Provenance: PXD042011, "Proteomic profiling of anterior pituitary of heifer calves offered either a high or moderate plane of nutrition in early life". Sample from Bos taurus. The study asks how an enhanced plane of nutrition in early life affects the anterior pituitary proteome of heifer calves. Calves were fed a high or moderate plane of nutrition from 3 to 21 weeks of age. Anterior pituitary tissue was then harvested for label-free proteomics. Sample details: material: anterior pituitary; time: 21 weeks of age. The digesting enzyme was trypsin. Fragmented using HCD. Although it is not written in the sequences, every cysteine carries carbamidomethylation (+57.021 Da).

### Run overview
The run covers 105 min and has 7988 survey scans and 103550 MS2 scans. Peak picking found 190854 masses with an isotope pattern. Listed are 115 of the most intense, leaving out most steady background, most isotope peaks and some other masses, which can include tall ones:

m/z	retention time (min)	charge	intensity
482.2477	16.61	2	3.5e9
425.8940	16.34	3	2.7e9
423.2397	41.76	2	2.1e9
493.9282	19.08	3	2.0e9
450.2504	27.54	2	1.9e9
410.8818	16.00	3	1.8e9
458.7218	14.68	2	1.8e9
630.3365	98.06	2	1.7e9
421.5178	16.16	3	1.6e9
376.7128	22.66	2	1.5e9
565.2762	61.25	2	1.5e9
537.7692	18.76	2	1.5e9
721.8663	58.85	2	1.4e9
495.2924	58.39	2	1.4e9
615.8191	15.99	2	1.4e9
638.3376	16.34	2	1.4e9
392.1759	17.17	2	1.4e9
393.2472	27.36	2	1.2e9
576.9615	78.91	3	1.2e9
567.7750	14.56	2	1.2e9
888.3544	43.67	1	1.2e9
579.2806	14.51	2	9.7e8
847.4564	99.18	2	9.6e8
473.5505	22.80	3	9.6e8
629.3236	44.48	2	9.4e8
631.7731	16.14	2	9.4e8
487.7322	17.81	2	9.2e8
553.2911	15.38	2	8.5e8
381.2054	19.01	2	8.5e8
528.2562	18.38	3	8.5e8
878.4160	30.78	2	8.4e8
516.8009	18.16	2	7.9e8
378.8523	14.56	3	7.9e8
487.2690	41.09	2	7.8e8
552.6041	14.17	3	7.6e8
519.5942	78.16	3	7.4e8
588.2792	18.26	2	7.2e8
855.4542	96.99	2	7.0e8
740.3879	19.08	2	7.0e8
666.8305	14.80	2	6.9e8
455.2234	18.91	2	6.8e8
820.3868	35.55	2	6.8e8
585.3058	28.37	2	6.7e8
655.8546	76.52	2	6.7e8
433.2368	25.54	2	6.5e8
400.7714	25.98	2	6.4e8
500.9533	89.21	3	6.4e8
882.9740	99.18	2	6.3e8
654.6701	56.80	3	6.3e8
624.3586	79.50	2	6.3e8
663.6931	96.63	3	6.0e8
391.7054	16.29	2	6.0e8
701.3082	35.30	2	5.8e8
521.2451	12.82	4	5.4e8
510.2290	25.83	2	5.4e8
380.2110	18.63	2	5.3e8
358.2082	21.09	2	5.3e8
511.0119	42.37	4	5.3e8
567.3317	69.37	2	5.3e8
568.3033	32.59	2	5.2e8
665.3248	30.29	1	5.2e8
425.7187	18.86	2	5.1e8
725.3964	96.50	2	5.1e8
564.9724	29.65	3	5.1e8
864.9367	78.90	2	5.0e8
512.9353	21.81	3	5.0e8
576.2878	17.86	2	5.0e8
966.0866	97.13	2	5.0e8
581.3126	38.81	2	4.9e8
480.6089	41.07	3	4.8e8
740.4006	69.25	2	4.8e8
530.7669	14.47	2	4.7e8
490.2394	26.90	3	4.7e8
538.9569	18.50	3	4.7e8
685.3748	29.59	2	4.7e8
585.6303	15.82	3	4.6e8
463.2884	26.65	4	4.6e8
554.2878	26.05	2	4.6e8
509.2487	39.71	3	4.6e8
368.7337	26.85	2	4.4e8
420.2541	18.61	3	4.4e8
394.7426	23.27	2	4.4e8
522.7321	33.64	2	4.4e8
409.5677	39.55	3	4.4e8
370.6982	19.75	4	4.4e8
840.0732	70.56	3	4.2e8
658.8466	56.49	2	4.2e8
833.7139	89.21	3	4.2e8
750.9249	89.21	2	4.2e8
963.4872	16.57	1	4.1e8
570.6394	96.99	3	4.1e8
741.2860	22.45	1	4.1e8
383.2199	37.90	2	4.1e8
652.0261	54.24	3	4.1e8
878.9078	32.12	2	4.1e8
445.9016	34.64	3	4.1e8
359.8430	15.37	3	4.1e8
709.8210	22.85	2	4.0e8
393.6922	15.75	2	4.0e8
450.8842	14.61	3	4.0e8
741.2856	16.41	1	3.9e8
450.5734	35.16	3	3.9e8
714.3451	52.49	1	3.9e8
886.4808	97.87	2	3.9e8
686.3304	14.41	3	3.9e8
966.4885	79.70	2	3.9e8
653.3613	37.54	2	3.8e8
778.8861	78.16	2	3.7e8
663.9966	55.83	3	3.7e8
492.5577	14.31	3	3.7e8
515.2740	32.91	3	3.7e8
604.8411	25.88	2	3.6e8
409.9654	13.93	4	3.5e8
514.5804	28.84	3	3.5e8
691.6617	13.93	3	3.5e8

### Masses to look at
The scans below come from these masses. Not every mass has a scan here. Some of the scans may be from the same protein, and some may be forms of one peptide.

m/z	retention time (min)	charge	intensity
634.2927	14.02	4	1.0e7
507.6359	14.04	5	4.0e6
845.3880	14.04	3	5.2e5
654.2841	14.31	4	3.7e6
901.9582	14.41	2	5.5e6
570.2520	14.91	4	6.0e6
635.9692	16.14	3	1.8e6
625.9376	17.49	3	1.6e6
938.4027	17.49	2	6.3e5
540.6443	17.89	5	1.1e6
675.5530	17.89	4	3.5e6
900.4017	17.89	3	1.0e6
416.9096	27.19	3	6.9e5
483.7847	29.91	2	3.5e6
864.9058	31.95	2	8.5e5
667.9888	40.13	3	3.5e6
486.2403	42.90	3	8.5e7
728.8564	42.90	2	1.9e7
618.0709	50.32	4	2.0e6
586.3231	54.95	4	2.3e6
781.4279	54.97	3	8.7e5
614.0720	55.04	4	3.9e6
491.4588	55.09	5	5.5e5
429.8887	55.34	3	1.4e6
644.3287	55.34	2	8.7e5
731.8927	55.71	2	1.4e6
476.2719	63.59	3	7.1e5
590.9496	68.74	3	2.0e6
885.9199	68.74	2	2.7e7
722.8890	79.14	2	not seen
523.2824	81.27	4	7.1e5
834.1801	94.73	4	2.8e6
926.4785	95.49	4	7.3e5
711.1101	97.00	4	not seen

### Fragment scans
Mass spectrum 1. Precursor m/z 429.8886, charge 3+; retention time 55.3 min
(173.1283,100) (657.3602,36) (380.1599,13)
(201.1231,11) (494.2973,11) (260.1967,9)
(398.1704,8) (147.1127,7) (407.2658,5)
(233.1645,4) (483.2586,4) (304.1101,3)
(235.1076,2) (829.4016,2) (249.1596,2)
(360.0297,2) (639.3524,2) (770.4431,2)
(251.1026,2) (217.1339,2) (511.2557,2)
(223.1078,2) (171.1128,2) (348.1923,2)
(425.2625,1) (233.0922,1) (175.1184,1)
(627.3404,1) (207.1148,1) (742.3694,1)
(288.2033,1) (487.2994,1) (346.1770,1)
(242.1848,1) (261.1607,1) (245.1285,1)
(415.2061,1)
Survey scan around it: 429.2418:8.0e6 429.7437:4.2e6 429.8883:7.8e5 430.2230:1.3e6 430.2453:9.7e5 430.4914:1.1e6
Best match: TPFLSDMAHIR, probability 0.90
Identified fragments:
ion	m/z
a2	171.11
y1	175.12
y2	288.20
b3	346.18
y7++	415.21
y3	425.26
y5	627.34
y6	742.37
y7	829.40
Probable second peptide in the scan: SLYSFIK (2+, m/z 429.24): y1 147.11, b2 201.12, y2 260.20, y3 407.27, y4 494.30, y5 657.36, y6 770.44

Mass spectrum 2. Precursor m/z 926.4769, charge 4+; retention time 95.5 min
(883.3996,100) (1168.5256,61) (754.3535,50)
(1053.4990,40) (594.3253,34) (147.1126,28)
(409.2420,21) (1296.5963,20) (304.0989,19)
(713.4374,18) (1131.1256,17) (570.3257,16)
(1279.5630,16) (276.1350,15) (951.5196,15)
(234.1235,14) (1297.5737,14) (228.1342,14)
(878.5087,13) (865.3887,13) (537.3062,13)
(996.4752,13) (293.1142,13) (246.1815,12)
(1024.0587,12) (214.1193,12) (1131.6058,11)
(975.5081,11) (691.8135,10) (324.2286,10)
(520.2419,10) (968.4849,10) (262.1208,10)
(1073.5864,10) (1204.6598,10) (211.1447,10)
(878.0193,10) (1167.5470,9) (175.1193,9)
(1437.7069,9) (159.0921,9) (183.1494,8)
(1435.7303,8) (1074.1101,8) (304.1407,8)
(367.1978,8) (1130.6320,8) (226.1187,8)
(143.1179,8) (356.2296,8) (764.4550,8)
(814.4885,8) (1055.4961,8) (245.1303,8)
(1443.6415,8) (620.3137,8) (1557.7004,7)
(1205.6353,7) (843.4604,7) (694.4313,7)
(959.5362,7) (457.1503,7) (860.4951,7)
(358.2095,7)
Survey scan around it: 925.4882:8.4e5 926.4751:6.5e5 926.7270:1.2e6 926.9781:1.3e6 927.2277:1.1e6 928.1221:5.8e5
Best match: LNKPFIFDTKPLIVQYEVNFQN[Deamidated]GIECGGAYVK, probability 0.98
Identified fragments:
ion	m/z
y1	147.11
PL-CO internal	183.15
PL internal	211.14
VN internal	214.12
b2	228.13
NF-CO internal	234.12
PF internal	245.13
y2	246.18
NF internal	262.12
FQ internal	276.14
YE internal	293.11
PLI internal	324.23
b3	356.23
PFI internal	358.21
y3	409.24
VQYE internal	520.24
y5	537.31
y6	594.33
b6	713.44
y7	754.35
b13++	764.46
b7-NH3	843.46
b7	860.50
y8-H2O	865.39
b15++	878.02
y8	883.40
b16++	959.54
y9	996.48
b17++	1024.06
y10	1053.50
b18++	1073.59
b19++	1130.63
b19++ iso1	1131.13
y11	1168.53
b10	1204.66
y12-NH3	1279.56
y12	1296.60
y13	1443.64
y14	1557.70

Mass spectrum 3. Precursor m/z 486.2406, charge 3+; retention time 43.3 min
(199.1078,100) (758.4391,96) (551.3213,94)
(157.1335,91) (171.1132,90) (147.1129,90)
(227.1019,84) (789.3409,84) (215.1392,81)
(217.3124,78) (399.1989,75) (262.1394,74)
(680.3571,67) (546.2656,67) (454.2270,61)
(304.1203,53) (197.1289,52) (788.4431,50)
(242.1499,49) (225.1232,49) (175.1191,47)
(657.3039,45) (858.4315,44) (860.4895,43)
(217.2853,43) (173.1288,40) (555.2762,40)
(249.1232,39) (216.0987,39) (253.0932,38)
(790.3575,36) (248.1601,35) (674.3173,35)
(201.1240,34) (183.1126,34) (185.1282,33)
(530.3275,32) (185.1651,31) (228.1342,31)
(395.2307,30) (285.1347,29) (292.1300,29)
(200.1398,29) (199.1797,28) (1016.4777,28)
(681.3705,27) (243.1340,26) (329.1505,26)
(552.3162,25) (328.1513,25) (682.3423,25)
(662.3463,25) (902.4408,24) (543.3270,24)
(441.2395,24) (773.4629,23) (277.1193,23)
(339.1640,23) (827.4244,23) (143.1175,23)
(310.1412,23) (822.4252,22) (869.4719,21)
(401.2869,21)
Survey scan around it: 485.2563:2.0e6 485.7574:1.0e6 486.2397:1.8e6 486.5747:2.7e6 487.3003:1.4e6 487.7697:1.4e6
Best match: TPELNLDQFHDK, probability 0.99
Identified fragments:
ion	m/z
y1	147.11
a2	171.11
b2	199.11
y2	262.14
b3-H2O	310.14
b3	328.15
y5-NH3++	329.15
y3	399.20
b4	441.24
PELN internal	454.23
y4	546.27
b5	555.28
y5-NH3	657.30
y5	674.32
PELNLD internal	682.34
y7	902.44
y8	1016.48

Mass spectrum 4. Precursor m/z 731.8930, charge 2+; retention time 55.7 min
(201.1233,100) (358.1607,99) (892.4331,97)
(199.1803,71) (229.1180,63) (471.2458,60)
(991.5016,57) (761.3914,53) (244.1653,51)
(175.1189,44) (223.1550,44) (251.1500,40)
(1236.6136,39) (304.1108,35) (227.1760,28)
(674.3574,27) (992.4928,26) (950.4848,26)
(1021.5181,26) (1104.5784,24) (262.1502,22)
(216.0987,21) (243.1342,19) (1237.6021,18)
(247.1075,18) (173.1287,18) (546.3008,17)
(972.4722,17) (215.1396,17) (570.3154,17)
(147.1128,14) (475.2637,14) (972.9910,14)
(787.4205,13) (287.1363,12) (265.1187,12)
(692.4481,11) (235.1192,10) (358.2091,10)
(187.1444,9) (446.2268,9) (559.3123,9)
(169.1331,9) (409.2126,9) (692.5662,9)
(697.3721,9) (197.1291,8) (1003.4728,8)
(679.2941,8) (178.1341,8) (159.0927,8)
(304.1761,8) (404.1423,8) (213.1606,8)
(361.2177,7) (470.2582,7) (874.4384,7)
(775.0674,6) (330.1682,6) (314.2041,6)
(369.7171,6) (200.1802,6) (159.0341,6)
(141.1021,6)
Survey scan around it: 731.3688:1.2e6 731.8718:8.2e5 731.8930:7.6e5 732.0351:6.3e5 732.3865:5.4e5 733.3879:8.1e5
Best match: LISQAYEVLSDPK, probability 0.99
Identified fragments:
ion	m/z
y1	147.11
a2	199.18
b2	227.18
y2	244.17
SQA internal	287.14
b3	314.20
y4	446.23
y5	559.31
y7	787.42
y8	950.48
y9	1021.52
y11	1236.61

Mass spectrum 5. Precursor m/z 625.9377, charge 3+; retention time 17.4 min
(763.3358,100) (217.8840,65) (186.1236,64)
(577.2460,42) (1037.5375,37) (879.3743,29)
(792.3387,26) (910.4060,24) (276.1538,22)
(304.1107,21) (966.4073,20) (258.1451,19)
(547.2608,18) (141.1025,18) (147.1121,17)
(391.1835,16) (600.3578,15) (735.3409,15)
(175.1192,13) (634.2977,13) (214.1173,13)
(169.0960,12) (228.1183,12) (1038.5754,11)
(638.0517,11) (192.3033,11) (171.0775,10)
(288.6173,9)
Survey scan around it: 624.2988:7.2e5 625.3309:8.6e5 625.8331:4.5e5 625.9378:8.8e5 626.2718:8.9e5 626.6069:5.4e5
Best match: RFQDSEFSSSQGEDEK, probability 0.99
Identified fragments:
ion	m/z
y1	147.11
y2-H2O	258.15
y2	276.15
y3	391.18
b4	547.26
y5	577.25
b5	634.30
a6	735.34
b6	763.34
y7	792.34
y8	879.37
b7	910.41
y9	966.41

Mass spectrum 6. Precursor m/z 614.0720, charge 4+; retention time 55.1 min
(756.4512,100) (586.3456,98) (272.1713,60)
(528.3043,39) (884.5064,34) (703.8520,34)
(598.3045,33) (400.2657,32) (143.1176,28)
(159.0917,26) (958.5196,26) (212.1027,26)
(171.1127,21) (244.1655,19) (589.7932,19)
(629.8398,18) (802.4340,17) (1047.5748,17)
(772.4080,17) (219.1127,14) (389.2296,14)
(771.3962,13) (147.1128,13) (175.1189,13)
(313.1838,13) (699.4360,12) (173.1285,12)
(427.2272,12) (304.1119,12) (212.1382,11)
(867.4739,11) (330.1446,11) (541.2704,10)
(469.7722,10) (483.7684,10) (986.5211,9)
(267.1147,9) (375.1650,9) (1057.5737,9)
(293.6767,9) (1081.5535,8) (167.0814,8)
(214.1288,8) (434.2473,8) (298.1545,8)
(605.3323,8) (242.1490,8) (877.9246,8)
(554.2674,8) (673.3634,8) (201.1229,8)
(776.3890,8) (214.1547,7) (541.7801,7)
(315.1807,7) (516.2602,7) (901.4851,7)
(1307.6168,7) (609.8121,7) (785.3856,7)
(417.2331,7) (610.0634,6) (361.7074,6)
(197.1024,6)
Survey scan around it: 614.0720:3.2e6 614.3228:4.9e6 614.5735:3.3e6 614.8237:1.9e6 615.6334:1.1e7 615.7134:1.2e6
Best match: GRWKPPMIDNPNYQGIWKPR, probability 0.99
Identified fragments:
ion	m/z
GI-CO internal	143.12
immonium W	159.09
GI internal	171.11
y1	175.12
b2-NH3	197.10
NP internal	212.10
b2	214.13
y2	272.17
y4++	293.68
b5++	313.18
WK internal	315.18
b6++	361.71
PNY internal	375.17
y3	400.27
b7++	427.23
y7-NH3++	434.25
b8++	483.77
b4	528.30
PPMID internal	554.27
y4	586.35
b10-NH3++	589.79
b10++	598.30
prec-NH3++++	609.81
prec-NH3++++ iso1	610.06
y10++	629.84
y5	699.44
b12++	703.85
y6	756.45
b13-H2O++	776.39
b13++	785.39
y7-NH3	867.47
b15++	877.92
y7	884.51
y8	1047.57
b9	1081.55

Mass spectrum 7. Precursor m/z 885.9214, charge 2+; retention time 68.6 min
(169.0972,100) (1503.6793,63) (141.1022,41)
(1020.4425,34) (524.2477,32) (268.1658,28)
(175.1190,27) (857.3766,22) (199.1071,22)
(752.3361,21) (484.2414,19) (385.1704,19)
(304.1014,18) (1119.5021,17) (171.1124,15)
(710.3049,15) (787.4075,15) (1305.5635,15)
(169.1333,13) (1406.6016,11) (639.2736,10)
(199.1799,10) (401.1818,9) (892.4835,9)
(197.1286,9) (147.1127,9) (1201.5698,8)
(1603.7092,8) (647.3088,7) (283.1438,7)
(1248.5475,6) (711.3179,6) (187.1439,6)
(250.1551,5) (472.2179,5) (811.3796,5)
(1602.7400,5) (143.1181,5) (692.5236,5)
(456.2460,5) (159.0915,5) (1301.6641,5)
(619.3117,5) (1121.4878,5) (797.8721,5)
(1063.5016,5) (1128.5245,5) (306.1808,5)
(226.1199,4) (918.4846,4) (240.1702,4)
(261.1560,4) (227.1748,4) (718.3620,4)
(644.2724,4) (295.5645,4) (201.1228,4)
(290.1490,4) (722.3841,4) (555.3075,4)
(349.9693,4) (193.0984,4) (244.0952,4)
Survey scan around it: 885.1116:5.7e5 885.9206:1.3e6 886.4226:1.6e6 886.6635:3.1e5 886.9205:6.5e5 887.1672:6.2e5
Best match: APVPTGEVYFADSFDR, probability 0.99
Identified fragments:
ion	m/z
a2	141.10
b2	169.10
PV-CO internal	169.13
PT-CO internal	171.11
y1	175.12
PV internal	197.13
PT internal	199.11
a3	240.17
b3-H2O	250.16
b3	268.17
y2	290.15
PTGE internal	385.17
PTGEV internal	484.24
y4	524.25
y5	639.27
y6	710.30
y13++	752.34
y7	857.38
y8	1020.44
y9	1119.50
y10	1248.55
y11	1305.56
y12	1406.60
y13	1503.68
y14	1602.74

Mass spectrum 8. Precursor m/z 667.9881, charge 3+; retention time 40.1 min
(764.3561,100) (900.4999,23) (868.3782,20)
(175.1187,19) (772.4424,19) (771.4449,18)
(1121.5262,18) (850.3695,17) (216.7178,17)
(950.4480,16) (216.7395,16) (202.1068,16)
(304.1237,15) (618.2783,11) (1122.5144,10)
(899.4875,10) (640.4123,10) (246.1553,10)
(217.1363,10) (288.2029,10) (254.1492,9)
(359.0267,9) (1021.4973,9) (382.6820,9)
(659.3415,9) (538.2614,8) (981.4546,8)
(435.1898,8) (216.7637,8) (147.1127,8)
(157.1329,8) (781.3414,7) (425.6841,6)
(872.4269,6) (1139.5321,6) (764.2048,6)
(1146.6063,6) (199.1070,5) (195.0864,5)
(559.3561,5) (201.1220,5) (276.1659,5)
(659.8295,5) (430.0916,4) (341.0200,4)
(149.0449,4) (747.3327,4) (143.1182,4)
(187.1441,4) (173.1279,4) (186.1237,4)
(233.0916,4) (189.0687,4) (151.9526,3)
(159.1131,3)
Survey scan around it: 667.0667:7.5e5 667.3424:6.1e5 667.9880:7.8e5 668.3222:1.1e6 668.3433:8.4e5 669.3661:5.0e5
Best match: RSTSGEYSLASVPEYEAR, probability 0.99
Identified fragments:
ion	m/z
SL-CO internal	173.13
y1	175.12
SL internal	201.12
y2	246.16
y6++	382.68
b8-H2O++	425.68
y4	538.26
b6	618.28
y6-NH3	747.33
y6	764.36
b7	781.34
b8-H2O	850.37
b8	868.38
y8	950.45
b9	981.45
y9	1021.50
b11-H2O	1121.53
b11-NH3	1122.51
b11	1139.53

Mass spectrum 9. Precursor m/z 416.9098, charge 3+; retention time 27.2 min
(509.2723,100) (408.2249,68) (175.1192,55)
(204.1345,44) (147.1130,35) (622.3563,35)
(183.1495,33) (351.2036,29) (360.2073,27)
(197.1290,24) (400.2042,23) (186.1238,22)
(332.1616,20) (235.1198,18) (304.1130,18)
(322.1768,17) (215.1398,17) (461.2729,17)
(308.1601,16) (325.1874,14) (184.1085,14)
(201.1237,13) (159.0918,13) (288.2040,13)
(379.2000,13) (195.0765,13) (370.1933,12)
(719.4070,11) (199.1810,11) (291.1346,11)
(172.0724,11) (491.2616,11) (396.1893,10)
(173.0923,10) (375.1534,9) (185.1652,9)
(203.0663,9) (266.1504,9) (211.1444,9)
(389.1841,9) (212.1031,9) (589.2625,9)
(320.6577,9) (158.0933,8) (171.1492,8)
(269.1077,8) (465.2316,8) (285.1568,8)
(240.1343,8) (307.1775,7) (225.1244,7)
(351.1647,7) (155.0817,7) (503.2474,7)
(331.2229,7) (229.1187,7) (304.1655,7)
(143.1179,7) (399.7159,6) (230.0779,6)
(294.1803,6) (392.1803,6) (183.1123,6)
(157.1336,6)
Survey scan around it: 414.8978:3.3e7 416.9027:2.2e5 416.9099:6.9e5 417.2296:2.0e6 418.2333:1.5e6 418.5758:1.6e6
Best match: VPHMPLIEGKK, probability 0.90
Identified fragments:
ion	m/z
y1	147.11
b2	197.13
y4	461.27
b4	465.23
Probable second peptide in the scan: NPITGFGK (2+, m/z 417.23): y2 204.13, b2 212.10, b3 325.19, y3 351.20, y4 408.22, y5 509.27, y6 622.36, y7 719.41

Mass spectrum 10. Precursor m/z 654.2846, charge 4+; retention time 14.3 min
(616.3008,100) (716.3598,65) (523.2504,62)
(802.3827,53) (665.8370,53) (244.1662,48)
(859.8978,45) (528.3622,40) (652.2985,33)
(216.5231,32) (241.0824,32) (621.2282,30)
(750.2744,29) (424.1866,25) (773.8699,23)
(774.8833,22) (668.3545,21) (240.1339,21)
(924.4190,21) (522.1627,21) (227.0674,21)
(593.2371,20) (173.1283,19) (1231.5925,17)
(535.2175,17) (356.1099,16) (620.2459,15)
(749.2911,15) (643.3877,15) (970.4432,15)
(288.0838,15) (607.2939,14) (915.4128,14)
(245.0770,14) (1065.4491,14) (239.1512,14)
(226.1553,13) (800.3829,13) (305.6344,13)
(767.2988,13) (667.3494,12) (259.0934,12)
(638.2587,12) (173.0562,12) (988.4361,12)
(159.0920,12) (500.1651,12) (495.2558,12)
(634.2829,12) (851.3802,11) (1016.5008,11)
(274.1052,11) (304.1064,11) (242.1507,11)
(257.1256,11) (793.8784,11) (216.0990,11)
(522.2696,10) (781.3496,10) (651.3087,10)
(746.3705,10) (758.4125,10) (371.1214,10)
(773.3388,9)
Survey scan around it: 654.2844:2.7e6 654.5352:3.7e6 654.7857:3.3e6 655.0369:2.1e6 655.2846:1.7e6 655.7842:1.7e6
Best match: QKS[Phospho]DVEEDGDTVSQEEDDRKPK, probability 0.98
Identified fragments:
ion	m/z
DG internal	173.06
SQ internal	216.10
y2-H2O	226.16
ED-H2O internal	227.07
b2-H2O	239.15
b2-NH3	240.13
EE-H2O internal	241.08
y2	244.17
ED internal	245.08
EE internal	259.09
GDT internal	274.11
DGD internal	288.08
b4-NH3	522.16
y4	528.36
y10-H2O++	607.29
y10++	616.30
b5-H2O	620.25
b5-NH3	621.23
b5	638.26
y5	643.39
y11++	665.84
y12++	716.36
b6-H2O	749.29
b6-NH3	750.27
y6	758.41
b6	767.30
y13++	773.87
y14++	802.38
y15-NH3++	851.38
y15++	859.90
y16-H2O++	915.41
y16++	924.42
y8	1016.50
y10	1231.59

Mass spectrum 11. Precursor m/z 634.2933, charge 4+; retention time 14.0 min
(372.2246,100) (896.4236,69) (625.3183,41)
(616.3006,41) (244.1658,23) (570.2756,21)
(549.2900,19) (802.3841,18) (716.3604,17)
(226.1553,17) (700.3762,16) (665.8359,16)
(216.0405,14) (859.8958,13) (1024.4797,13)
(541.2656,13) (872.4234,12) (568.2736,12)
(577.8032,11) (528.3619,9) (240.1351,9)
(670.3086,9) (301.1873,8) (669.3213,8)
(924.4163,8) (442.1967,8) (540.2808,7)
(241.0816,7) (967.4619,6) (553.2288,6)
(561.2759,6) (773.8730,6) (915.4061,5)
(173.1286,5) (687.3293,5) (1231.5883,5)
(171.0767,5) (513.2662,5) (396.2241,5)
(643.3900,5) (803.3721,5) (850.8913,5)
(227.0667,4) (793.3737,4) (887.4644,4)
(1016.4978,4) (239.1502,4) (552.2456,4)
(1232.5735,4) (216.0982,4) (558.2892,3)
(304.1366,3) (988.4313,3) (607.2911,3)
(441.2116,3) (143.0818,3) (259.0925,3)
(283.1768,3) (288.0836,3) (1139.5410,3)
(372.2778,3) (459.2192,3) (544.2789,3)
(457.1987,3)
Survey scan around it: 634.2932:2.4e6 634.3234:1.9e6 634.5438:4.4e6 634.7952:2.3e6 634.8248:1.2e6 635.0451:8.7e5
Compared with scan 10, this peptide measures about 79.97 Da lighter. Shared peaks include that scan's y10, y10++, y11++, y12++, y13++, y14++, y15++ and y16++. Moved by the same mass: scan 10's b5 to 558.29, b6 to 687.33.
Best match: QKSDVEEDGDTVSQEEDDRKPK, probability 0.99
Identified fragments:
ion	m/z
y2-H2O	226.16
b2-H2O	239.15
b2-NH3	240.14
y2	244.17
DGD internal	288.08
b4-H2O	441.21
b4-NH3	442.20
b8-H2O++	457.20
b4	459.22
y4	528.36
b5-H2O	540.28
b5-NH3	541.27
b5	558.29
y10-H2O++	607.29
y10++	616.30
y5	643.39
y11++	665.84
b6-H2O	669.32
b6-NH3	670.31
b6	687.33
y12++	716.36
y13++	773.87
y14-H2O++	793.37
y14++	802.38
y15-H2O++	850.89
y15++	859.90
y7	887.46
y16-H2O++	915.41
y16++	924.42
b9	988.43
y8	1016.50
y10	1231.59

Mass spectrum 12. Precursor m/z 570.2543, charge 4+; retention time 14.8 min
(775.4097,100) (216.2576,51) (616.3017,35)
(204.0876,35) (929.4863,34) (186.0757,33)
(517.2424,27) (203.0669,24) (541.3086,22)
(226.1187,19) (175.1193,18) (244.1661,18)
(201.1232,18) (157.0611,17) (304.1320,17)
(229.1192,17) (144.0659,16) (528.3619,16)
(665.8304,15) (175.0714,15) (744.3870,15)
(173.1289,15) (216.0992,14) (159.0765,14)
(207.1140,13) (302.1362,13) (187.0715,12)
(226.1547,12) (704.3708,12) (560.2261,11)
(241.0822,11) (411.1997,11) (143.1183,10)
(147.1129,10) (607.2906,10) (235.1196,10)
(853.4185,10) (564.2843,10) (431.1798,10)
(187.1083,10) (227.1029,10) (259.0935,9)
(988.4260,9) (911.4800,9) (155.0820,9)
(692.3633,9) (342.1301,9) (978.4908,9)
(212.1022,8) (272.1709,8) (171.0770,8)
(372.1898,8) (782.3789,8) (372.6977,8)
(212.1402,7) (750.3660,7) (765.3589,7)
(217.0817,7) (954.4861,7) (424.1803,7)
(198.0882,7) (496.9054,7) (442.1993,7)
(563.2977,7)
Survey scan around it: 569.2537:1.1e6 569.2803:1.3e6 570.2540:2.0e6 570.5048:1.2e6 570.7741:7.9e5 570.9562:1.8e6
Relative to scan 11, this peptide measures about 256.16 Da lighter. The peaks in common include that scan's y2, y4, y10++ and y11++. Shifted by that mass: that scan's b4 to 203.07 (b2 here), b5 to 302.14 (b3 here), b6 to 431.18 (b4 here).
Best match: SDVEEDGDTVSQEEDDRKPK, probability 0.90
Identified fragments:
ion	m/z
y1	147.11
a2	175.07
b2	203.07
y2-H2O	226.15
y2	244.17
b3	302.14
y10+++	411.20
b4	431.18
y4	528.36
b5	560.23
y10-H2O++	607.29
y10++	616.30
y11++	665.83
y13-NH3++	765.36
Probable second peptide in the scan: DKQPNAQPQYLHGSK (3+, m/z 570.96): b3 372.19, y5 541.31, y6 704.37, b7 782.38, y8 929.49

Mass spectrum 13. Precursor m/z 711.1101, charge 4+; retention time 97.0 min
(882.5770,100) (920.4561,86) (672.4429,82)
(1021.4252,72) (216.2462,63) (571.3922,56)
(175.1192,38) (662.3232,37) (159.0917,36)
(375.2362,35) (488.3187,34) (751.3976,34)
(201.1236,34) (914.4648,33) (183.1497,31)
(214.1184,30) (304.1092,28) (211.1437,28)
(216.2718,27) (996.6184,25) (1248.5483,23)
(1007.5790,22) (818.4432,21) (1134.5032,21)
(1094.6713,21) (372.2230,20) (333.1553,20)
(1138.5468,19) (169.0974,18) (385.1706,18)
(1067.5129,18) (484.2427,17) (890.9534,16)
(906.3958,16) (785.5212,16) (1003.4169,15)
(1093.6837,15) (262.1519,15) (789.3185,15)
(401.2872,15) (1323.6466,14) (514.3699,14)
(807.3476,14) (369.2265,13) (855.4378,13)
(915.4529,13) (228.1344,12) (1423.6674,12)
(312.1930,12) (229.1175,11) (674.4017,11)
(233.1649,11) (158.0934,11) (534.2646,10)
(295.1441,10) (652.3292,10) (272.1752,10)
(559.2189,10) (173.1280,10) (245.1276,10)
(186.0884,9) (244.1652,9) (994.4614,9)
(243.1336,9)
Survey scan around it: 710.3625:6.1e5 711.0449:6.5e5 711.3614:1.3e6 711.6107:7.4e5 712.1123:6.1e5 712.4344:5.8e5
Best match: APVPTGEVYFADSFDRGTLSGWILSR, probability 0.90
Identified fragments:
ion	m/z
y1-NH3	158.09
immonium W	159.09
b2	169.10
y1	175.12
y2-NH3	245.13
y2	262.15
y3	375.24
PTGE internal	385.17
PTGEV internal	484.24
y4	488.32
b7	652.33
y5	674.40
b8	751.40
y7	818.44
y15++	855.44
y16++	890.95
b9	914.46
Probable second peptide in the scan: EYHETFVDINPLTGIILR (3+, m/z 710.71): y3 401.29, y4 514.37, b4 559.22, y5 571.39, y6 672.44, y7 785.52, y8 882.58, b7 906.40, y9 996.62, b8 1021.43, b10 1248.55

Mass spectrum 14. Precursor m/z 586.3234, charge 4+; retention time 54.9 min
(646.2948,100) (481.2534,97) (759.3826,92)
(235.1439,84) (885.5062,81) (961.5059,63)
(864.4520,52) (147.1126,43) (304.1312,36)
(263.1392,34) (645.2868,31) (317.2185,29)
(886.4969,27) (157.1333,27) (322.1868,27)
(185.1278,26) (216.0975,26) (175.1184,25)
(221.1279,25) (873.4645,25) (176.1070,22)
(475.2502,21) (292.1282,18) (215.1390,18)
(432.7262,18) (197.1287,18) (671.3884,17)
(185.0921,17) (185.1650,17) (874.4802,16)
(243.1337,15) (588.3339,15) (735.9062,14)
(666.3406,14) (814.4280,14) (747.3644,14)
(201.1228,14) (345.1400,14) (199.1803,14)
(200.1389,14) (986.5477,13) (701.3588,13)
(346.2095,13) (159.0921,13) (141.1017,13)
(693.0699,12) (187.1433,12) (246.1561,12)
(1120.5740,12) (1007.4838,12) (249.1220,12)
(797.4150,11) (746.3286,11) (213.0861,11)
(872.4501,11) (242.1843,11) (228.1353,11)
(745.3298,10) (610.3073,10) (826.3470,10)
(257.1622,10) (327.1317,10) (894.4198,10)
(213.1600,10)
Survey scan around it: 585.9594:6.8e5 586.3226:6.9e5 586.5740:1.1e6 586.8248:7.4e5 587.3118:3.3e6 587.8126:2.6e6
Best match: YNRPDIIETNIKPSILEAQK, probability 0.90
Identified fragments:
ion	m/z
y1	147.11
y2-H2O	257.16
ETN-H2O internal	327.13
ETN internal	345.14
y3	346.21
y4	475.25
y5	588.33
b5	646.29
y12++	671.39
y13++	735.91
b6	759.38
b7	872.45
y8	885.51

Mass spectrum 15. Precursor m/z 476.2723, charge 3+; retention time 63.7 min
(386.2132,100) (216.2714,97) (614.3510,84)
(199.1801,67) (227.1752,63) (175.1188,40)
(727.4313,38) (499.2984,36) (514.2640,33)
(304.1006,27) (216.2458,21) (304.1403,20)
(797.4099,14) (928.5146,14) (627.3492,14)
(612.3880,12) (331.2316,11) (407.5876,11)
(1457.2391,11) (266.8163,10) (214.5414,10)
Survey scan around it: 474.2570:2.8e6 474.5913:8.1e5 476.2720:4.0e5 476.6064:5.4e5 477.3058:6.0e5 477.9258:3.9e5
Best match: DRIEITSLLPNR, probability 0.99
Identified fragments:
ion	m/z
y1	175.12
y3	386.21
y4	499.30
b4	514.26
y5	612.39
b5	627.35
b7-H2O	797.41
b8	928.51

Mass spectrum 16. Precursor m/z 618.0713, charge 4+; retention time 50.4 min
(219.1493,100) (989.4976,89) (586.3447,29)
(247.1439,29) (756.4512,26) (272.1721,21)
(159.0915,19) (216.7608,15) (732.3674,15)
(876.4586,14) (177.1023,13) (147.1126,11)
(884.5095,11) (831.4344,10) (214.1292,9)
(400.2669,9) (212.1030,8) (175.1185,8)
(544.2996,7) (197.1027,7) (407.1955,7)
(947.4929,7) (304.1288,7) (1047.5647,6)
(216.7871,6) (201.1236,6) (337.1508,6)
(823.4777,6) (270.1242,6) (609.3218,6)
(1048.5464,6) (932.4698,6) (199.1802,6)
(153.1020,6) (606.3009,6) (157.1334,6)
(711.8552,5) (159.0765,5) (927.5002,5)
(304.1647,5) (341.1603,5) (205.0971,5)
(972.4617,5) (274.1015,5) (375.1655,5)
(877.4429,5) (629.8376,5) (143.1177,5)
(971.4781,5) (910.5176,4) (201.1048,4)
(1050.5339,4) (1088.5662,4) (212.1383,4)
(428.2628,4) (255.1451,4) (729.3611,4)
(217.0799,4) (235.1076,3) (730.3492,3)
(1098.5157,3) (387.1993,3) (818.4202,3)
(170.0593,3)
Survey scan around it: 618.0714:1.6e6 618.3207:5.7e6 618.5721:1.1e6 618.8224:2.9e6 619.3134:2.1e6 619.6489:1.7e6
Relative to scan 6, this peptide measures about 16.00 Da heavier. Shared peaks include that scan's y1, y2, y3, y4, y6, y7, y8 and y10++. Moved by the same mass, divided by the ion's charge: that scan's b10++ to 606.30, b12++ to 711.86.
Best match: GRWKPPM[Oxidation]IDNPNYQGIWKPR, probability 0.98
Identified fragments:
ion	m/z
immonium W	159.09
y1	175.12
b2-NH3	197.10
b2	214.13
y2-NH3	255.15
y2	272.17
PNY internal	375.17
y3	400.27
IWK internal	428.26
y4	586.34
b10++	606.30
y10++	629.84
b12++	711.86
y6	756.45
y7	884.51
y16++	971.48
y8	1047.56
Probable second peptide in the scan: FVGTVDPIMEK (2+, m/z 618.32): y1 147.11, b2 247.14, b3 304.16, y3 407.20, y8 932.47, y9 989.50, y10 1088.57

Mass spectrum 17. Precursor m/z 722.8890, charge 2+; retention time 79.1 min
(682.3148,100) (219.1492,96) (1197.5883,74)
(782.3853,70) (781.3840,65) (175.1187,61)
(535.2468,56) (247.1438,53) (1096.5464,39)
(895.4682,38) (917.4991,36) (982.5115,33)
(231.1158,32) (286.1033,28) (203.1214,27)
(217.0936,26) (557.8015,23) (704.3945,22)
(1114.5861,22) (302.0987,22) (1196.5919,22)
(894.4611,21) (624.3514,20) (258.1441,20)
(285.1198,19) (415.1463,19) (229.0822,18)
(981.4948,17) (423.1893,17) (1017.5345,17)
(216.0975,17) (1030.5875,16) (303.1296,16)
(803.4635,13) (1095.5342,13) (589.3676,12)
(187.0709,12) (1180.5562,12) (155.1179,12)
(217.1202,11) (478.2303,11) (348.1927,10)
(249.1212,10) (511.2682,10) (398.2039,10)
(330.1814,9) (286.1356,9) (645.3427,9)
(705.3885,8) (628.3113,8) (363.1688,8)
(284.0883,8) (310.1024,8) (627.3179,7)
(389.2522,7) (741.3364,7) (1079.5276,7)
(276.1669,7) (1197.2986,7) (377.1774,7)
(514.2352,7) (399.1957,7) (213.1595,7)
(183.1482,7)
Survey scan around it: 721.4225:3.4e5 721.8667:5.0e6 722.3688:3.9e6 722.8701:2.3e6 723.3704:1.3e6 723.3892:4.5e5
Best match: VMVPPAVAFELDR isolated at M+1, probability 0.45; GEDLLSWKGARGR, probability 0.05
Identified fragments (top candidate):
ion	m/z
y1	175.12
a2	203.12
b2	231.12
b3	330.18
y10++	557.80
y9	1017.53
y10	1114.59

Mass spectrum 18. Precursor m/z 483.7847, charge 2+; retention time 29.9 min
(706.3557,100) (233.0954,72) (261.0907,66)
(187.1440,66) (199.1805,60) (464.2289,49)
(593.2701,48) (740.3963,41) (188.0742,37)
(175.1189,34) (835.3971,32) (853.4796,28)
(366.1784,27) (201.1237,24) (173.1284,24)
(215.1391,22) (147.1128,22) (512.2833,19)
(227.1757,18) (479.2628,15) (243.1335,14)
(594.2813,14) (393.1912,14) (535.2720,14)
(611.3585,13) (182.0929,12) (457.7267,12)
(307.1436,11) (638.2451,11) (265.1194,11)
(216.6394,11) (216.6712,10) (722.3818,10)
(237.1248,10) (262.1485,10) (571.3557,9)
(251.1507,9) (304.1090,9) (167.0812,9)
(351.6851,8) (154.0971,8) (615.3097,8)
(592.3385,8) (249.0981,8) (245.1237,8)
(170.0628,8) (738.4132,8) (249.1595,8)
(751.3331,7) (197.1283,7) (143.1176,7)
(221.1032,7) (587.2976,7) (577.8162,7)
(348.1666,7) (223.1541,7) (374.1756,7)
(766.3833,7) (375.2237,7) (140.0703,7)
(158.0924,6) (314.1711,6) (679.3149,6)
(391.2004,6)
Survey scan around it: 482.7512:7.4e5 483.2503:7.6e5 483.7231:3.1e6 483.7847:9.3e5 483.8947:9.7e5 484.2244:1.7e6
Best match: ILEVHIDK, probability 0.85
Identified fragments:
ion	m/z
y1	147.11
a2	199.18
b2	227.18
y3	375.22
y4	512.28
y6-H2O	722.38
y6	740.40
y7	853.48
Probable second peptide in the scan: MELEAMSR (2+, m/z 483.72): y1 175.12, b2 261.09, b3 374.18, y3 393.19, y4 464.23, y5 593.27, y6 706.36, y7 835.40

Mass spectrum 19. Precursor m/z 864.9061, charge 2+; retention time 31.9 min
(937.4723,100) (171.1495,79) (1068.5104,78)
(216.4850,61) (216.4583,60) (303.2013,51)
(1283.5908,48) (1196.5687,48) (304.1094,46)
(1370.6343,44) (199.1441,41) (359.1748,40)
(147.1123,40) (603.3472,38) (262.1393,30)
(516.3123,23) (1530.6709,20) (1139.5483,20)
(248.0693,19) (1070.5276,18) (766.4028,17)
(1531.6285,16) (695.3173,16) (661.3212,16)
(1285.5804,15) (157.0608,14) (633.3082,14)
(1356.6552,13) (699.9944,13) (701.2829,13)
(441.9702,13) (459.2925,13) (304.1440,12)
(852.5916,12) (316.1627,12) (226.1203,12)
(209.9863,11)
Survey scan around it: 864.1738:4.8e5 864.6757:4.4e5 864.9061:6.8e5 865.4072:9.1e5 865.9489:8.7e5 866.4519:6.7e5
Best match: VVCSSGAMGNYSGGVGVK, probability 0.99
Identified fragments:
ion	m/z
y1	147.11
a2	171.15
b2	199.14
CS internal	248.07
y3	303.20
b3	359.17
y5	459.29
y6	516.31
y7	603.35
y8	766.40
y10	937.47
y11	1068.51
y12	1139.55
y13	1196.57
y14	1283.59
y15	1370.63
y16	1530.67

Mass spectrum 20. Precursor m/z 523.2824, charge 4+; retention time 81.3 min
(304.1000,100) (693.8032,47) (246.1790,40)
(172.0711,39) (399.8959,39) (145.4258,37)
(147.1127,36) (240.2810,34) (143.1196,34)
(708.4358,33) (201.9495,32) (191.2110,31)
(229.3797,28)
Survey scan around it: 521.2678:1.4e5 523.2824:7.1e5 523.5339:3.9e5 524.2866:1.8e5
Best match: NGLLHGQFTLPFFKDEVK, probability 0.30
Identified fragments:
ion	m/z
y1	147.11
b2	172.07
y2	246.18

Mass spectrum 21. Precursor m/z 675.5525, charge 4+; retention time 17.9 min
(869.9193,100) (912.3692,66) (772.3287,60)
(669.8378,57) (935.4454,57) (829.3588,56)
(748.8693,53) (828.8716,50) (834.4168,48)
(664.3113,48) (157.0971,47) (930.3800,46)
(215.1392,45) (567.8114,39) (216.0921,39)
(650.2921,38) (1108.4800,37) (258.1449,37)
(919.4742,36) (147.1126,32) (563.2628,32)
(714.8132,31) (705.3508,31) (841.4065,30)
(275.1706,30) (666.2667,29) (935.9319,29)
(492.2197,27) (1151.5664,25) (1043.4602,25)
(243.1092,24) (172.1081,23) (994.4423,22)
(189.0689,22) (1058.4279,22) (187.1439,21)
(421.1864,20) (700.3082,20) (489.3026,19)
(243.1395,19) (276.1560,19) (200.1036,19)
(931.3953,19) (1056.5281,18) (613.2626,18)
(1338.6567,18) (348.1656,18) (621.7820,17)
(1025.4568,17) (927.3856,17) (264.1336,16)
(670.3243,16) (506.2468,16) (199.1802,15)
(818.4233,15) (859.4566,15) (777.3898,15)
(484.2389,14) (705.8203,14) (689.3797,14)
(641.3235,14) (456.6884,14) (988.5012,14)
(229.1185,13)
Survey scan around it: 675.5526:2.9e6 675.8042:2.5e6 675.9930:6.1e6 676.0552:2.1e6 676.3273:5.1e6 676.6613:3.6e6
Best match: TSHATDSETLLDEGPSDDKGHTEEK, probability 0.90
Identified fragments:
ion	m/z
y1	147.11
y2-H2O	258.14
y2	276.16
b9-H2O++	456.69
y4	506.25
b6	613.26
y11++	621.78
y12++	650.29
y13-H2O++	705.82
y13++	714.81
y14++	772.33
y15++	828.87
b9-H2O	912.37
b18-H2O++	927.39
b9	930.38
y17++	935.93
b10-H2O	1025.46
b10	1043.46
Probable second peptide in the scan: LENCGLTAANCK (2+, m/z 675.81): y3 421.19, y4 492.22, y5 563.26, y6 664.31, y7 777.39, y8 834.42, y9 994.44, y10 1108.48

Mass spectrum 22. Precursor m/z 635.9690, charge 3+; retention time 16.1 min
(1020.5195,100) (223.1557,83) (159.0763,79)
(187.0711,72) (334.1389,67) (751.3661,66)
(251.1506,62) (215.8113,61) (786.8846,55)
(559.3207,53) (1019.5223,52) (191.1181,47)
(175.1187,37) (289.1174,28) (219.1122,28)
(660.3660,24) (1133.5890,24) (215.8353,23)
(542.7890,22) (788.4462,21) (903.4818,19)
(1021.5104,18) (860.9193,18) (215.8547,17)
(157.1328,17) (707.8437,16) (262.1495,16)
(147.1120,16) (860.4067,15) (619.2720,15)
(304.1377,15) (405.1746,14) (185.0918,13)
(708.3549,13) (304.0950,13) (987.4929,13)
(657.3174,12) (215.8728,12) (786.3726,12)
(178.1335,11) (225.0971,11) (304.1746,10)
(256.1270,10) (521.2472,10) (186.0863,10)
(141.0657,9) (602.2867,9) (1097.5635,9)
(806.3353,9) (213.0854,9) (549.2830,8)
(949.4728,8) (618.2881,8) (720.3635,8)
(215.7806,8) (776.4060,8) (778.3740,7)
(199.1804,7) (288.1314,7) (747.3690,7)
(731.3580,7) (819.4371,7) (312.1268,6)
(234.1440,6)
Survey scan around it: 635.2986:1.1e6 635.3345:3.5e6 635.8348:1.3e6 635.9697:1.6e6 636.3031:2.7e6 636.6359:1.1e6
Best match: DAFASTSEGHDKTPVSTR, probability 0.99
Identified fragments:
ion	m/z
a2	159.08
y1	175.12
b2	187.07
b3	334.14
b4	405.17
y10++	549.28
y5	559.32
y12++	657.32
y6	660.37
y13++	707.84
y14++	751.37
y15-NH3++	778.37
y15++	786.88
y16++	860.41
y8	903.48
y10	1097.56

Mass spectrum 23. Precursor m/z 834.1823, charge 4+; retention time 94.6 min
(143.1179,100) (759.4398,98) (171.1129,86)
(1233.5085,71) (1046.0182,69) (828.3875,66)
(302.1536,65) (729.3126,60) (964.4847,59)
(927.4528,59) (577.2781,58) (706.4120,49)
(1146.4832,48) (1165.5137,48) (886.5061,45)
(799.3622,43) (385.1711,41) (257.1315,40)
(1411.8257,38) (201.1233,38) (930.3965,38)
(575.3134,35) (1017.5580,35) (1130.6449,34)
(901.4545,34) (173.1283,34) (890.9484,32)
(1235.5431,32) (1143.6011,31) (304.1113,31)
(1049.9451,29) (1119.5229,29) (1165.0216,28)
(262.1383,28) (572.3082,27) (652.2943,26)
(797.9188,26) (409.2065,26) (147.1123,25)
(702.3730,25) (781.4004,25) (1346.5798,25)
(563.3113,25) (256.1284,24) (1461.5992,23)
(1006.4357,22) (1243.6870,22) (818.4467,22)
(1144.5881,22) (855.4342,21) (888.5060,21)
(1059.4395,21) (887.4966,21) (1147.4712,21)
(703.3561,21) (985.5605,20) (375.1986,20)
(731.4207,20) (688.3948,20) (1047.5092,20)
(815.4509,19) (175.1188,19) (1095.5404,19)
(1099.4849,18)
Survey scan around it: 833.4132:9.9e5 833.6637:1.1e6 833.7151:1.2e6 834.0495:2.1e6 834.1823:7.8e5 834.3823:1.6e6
Best match: VTYKAPVPTGEVYFADSFDRGTLSGWILSR isolated at M+1, probability 0.90
Identified fragments:
ion	m/z
a2	173.13
y1	175.12
b2	201.12
PTG internal	256.13
PTGE internal	385.17
b5	563.31
b11++	572.31
y6	731.42
b7	759.44
y14++	797.92
y7	818.45
y15++	855.43
y16++	890.95
y17++	964.48
y18++	1046.02
y19++	1095.54
b11	1143.60

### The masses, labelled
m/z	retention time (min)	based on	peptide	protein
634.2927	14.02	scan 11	QKSDVEEDGDTVSQEEDDRKPK	CANX
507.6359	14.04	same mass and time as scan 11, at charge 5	QKSDVEEDGDTVSQEEDDRKPK	CANX
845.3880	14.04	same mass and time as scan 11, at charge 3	QKSDVEEDGDTVSQEEDDRKPK	CANX
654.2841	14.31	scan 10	QKS[Phospho]DVEEDGDTVSQEEDDRKPK	CANX
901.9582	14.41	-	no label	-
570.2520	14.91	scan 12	SDVEEDGDTVSQEEDDRKPK	CANX
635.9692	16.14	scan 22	DAFASTSEGHDKTPVSTR	FAM169A
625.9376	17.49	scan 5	RFQDSEFSSSQGEDEK	FAM169A
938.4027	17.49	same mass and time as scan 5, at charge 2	RFQDSEFSSSQGEDEK	FAM169A
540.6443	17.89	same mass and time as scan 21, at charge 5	TSHATDSETLLDEGPSDDKGHTEEK	FAM169A
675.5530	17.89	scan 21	TSHATDSETLLDEGPSDDKGHTEEK	FAM169A
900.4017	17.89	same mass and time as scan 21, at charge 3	TSHATDSETLLDEGPSDDKGHTEEK	FAM169A
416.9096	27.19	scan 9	VPHMPLIEGKK	EPB41L2
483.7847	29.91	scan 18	ILEVHIDK	-
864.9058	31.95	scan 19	VVCSSGAMGNYSGGVGVK	MGMT
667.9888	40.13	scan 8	RSTSGEYSLASVPEYEAR	FAM169A
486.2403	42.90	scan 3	TPELNLDQFHDK	CANX
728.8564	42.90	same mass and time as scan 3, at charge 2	TPELNLDQFHDK	CANX
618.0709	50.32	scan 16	GRWKPPM[Oxidation]IDNPNYQGIWKPR	CANX
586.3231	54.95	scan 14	YNRPDIIETNIKPSILEAQK	ELP1
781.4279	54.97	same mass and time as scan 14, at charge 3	YNRPDIIETNIKPSILEAQK	ELP1
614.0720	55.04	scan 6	GRWKPPMIDNPNYQGIWKPR	CANX
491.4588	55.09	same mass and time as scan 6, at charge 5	GRWKPPMIDNPNYQGIWKPR	CANX
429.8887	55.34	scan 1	TPFLSDMAHIR	NT5DC2
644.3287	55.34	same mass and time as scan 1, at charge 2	TPFLSDMAHIR	NT5DC2
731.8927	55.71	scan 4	LISQAYEVLSDPK	DNAJA4
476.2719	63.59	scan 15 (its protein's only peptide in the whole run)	DRIEITSLLPNR	NUP43 (rests on one peptide)
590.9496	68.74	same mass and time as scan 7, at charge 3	APVPTGEVYFADSFDR	CANX
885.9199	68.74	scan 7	APVPTGEVYFADSFDR	CANX
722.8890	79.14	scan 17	VMVPPAVAFELDR isolated at M+1 (only a guess)	ARHGEF1, if the peptide is right
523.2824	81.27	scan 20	NGLLHGQFTLPFFKDEVK (only a guess)	ELP1, if the peptide is right
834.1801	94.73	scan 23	VTYKAPVPTGEVYFADSFDRGTLSGWILSR isolated at M+1	CANX
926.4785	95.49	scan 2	LNKPFIFDTKPLIVQYEVNFQN[Deamidated]GIECGGAYVK	CANX
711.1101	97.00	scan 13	APVPTGEVYFADSFDRGTLSGWILSR	CANX

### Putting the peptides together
- Scans 2, 3, 6, 7, 10, 11, 12, 13, 16 and 23: 8 peptides of Calnexin (CANX, A7Z066). These scans cover residues 59-88, 136-167, 172-183, 382-401 and 553-574 of its 593 residues.
- Scans 5, 8, 21 and 22: 4 peptides of Family with sequence similarity 169 member A (FAM169A, A0A3Q1LX85). These scans cover residues 290-307, 325-342, 356-371 and 504-528 of its 685 residues.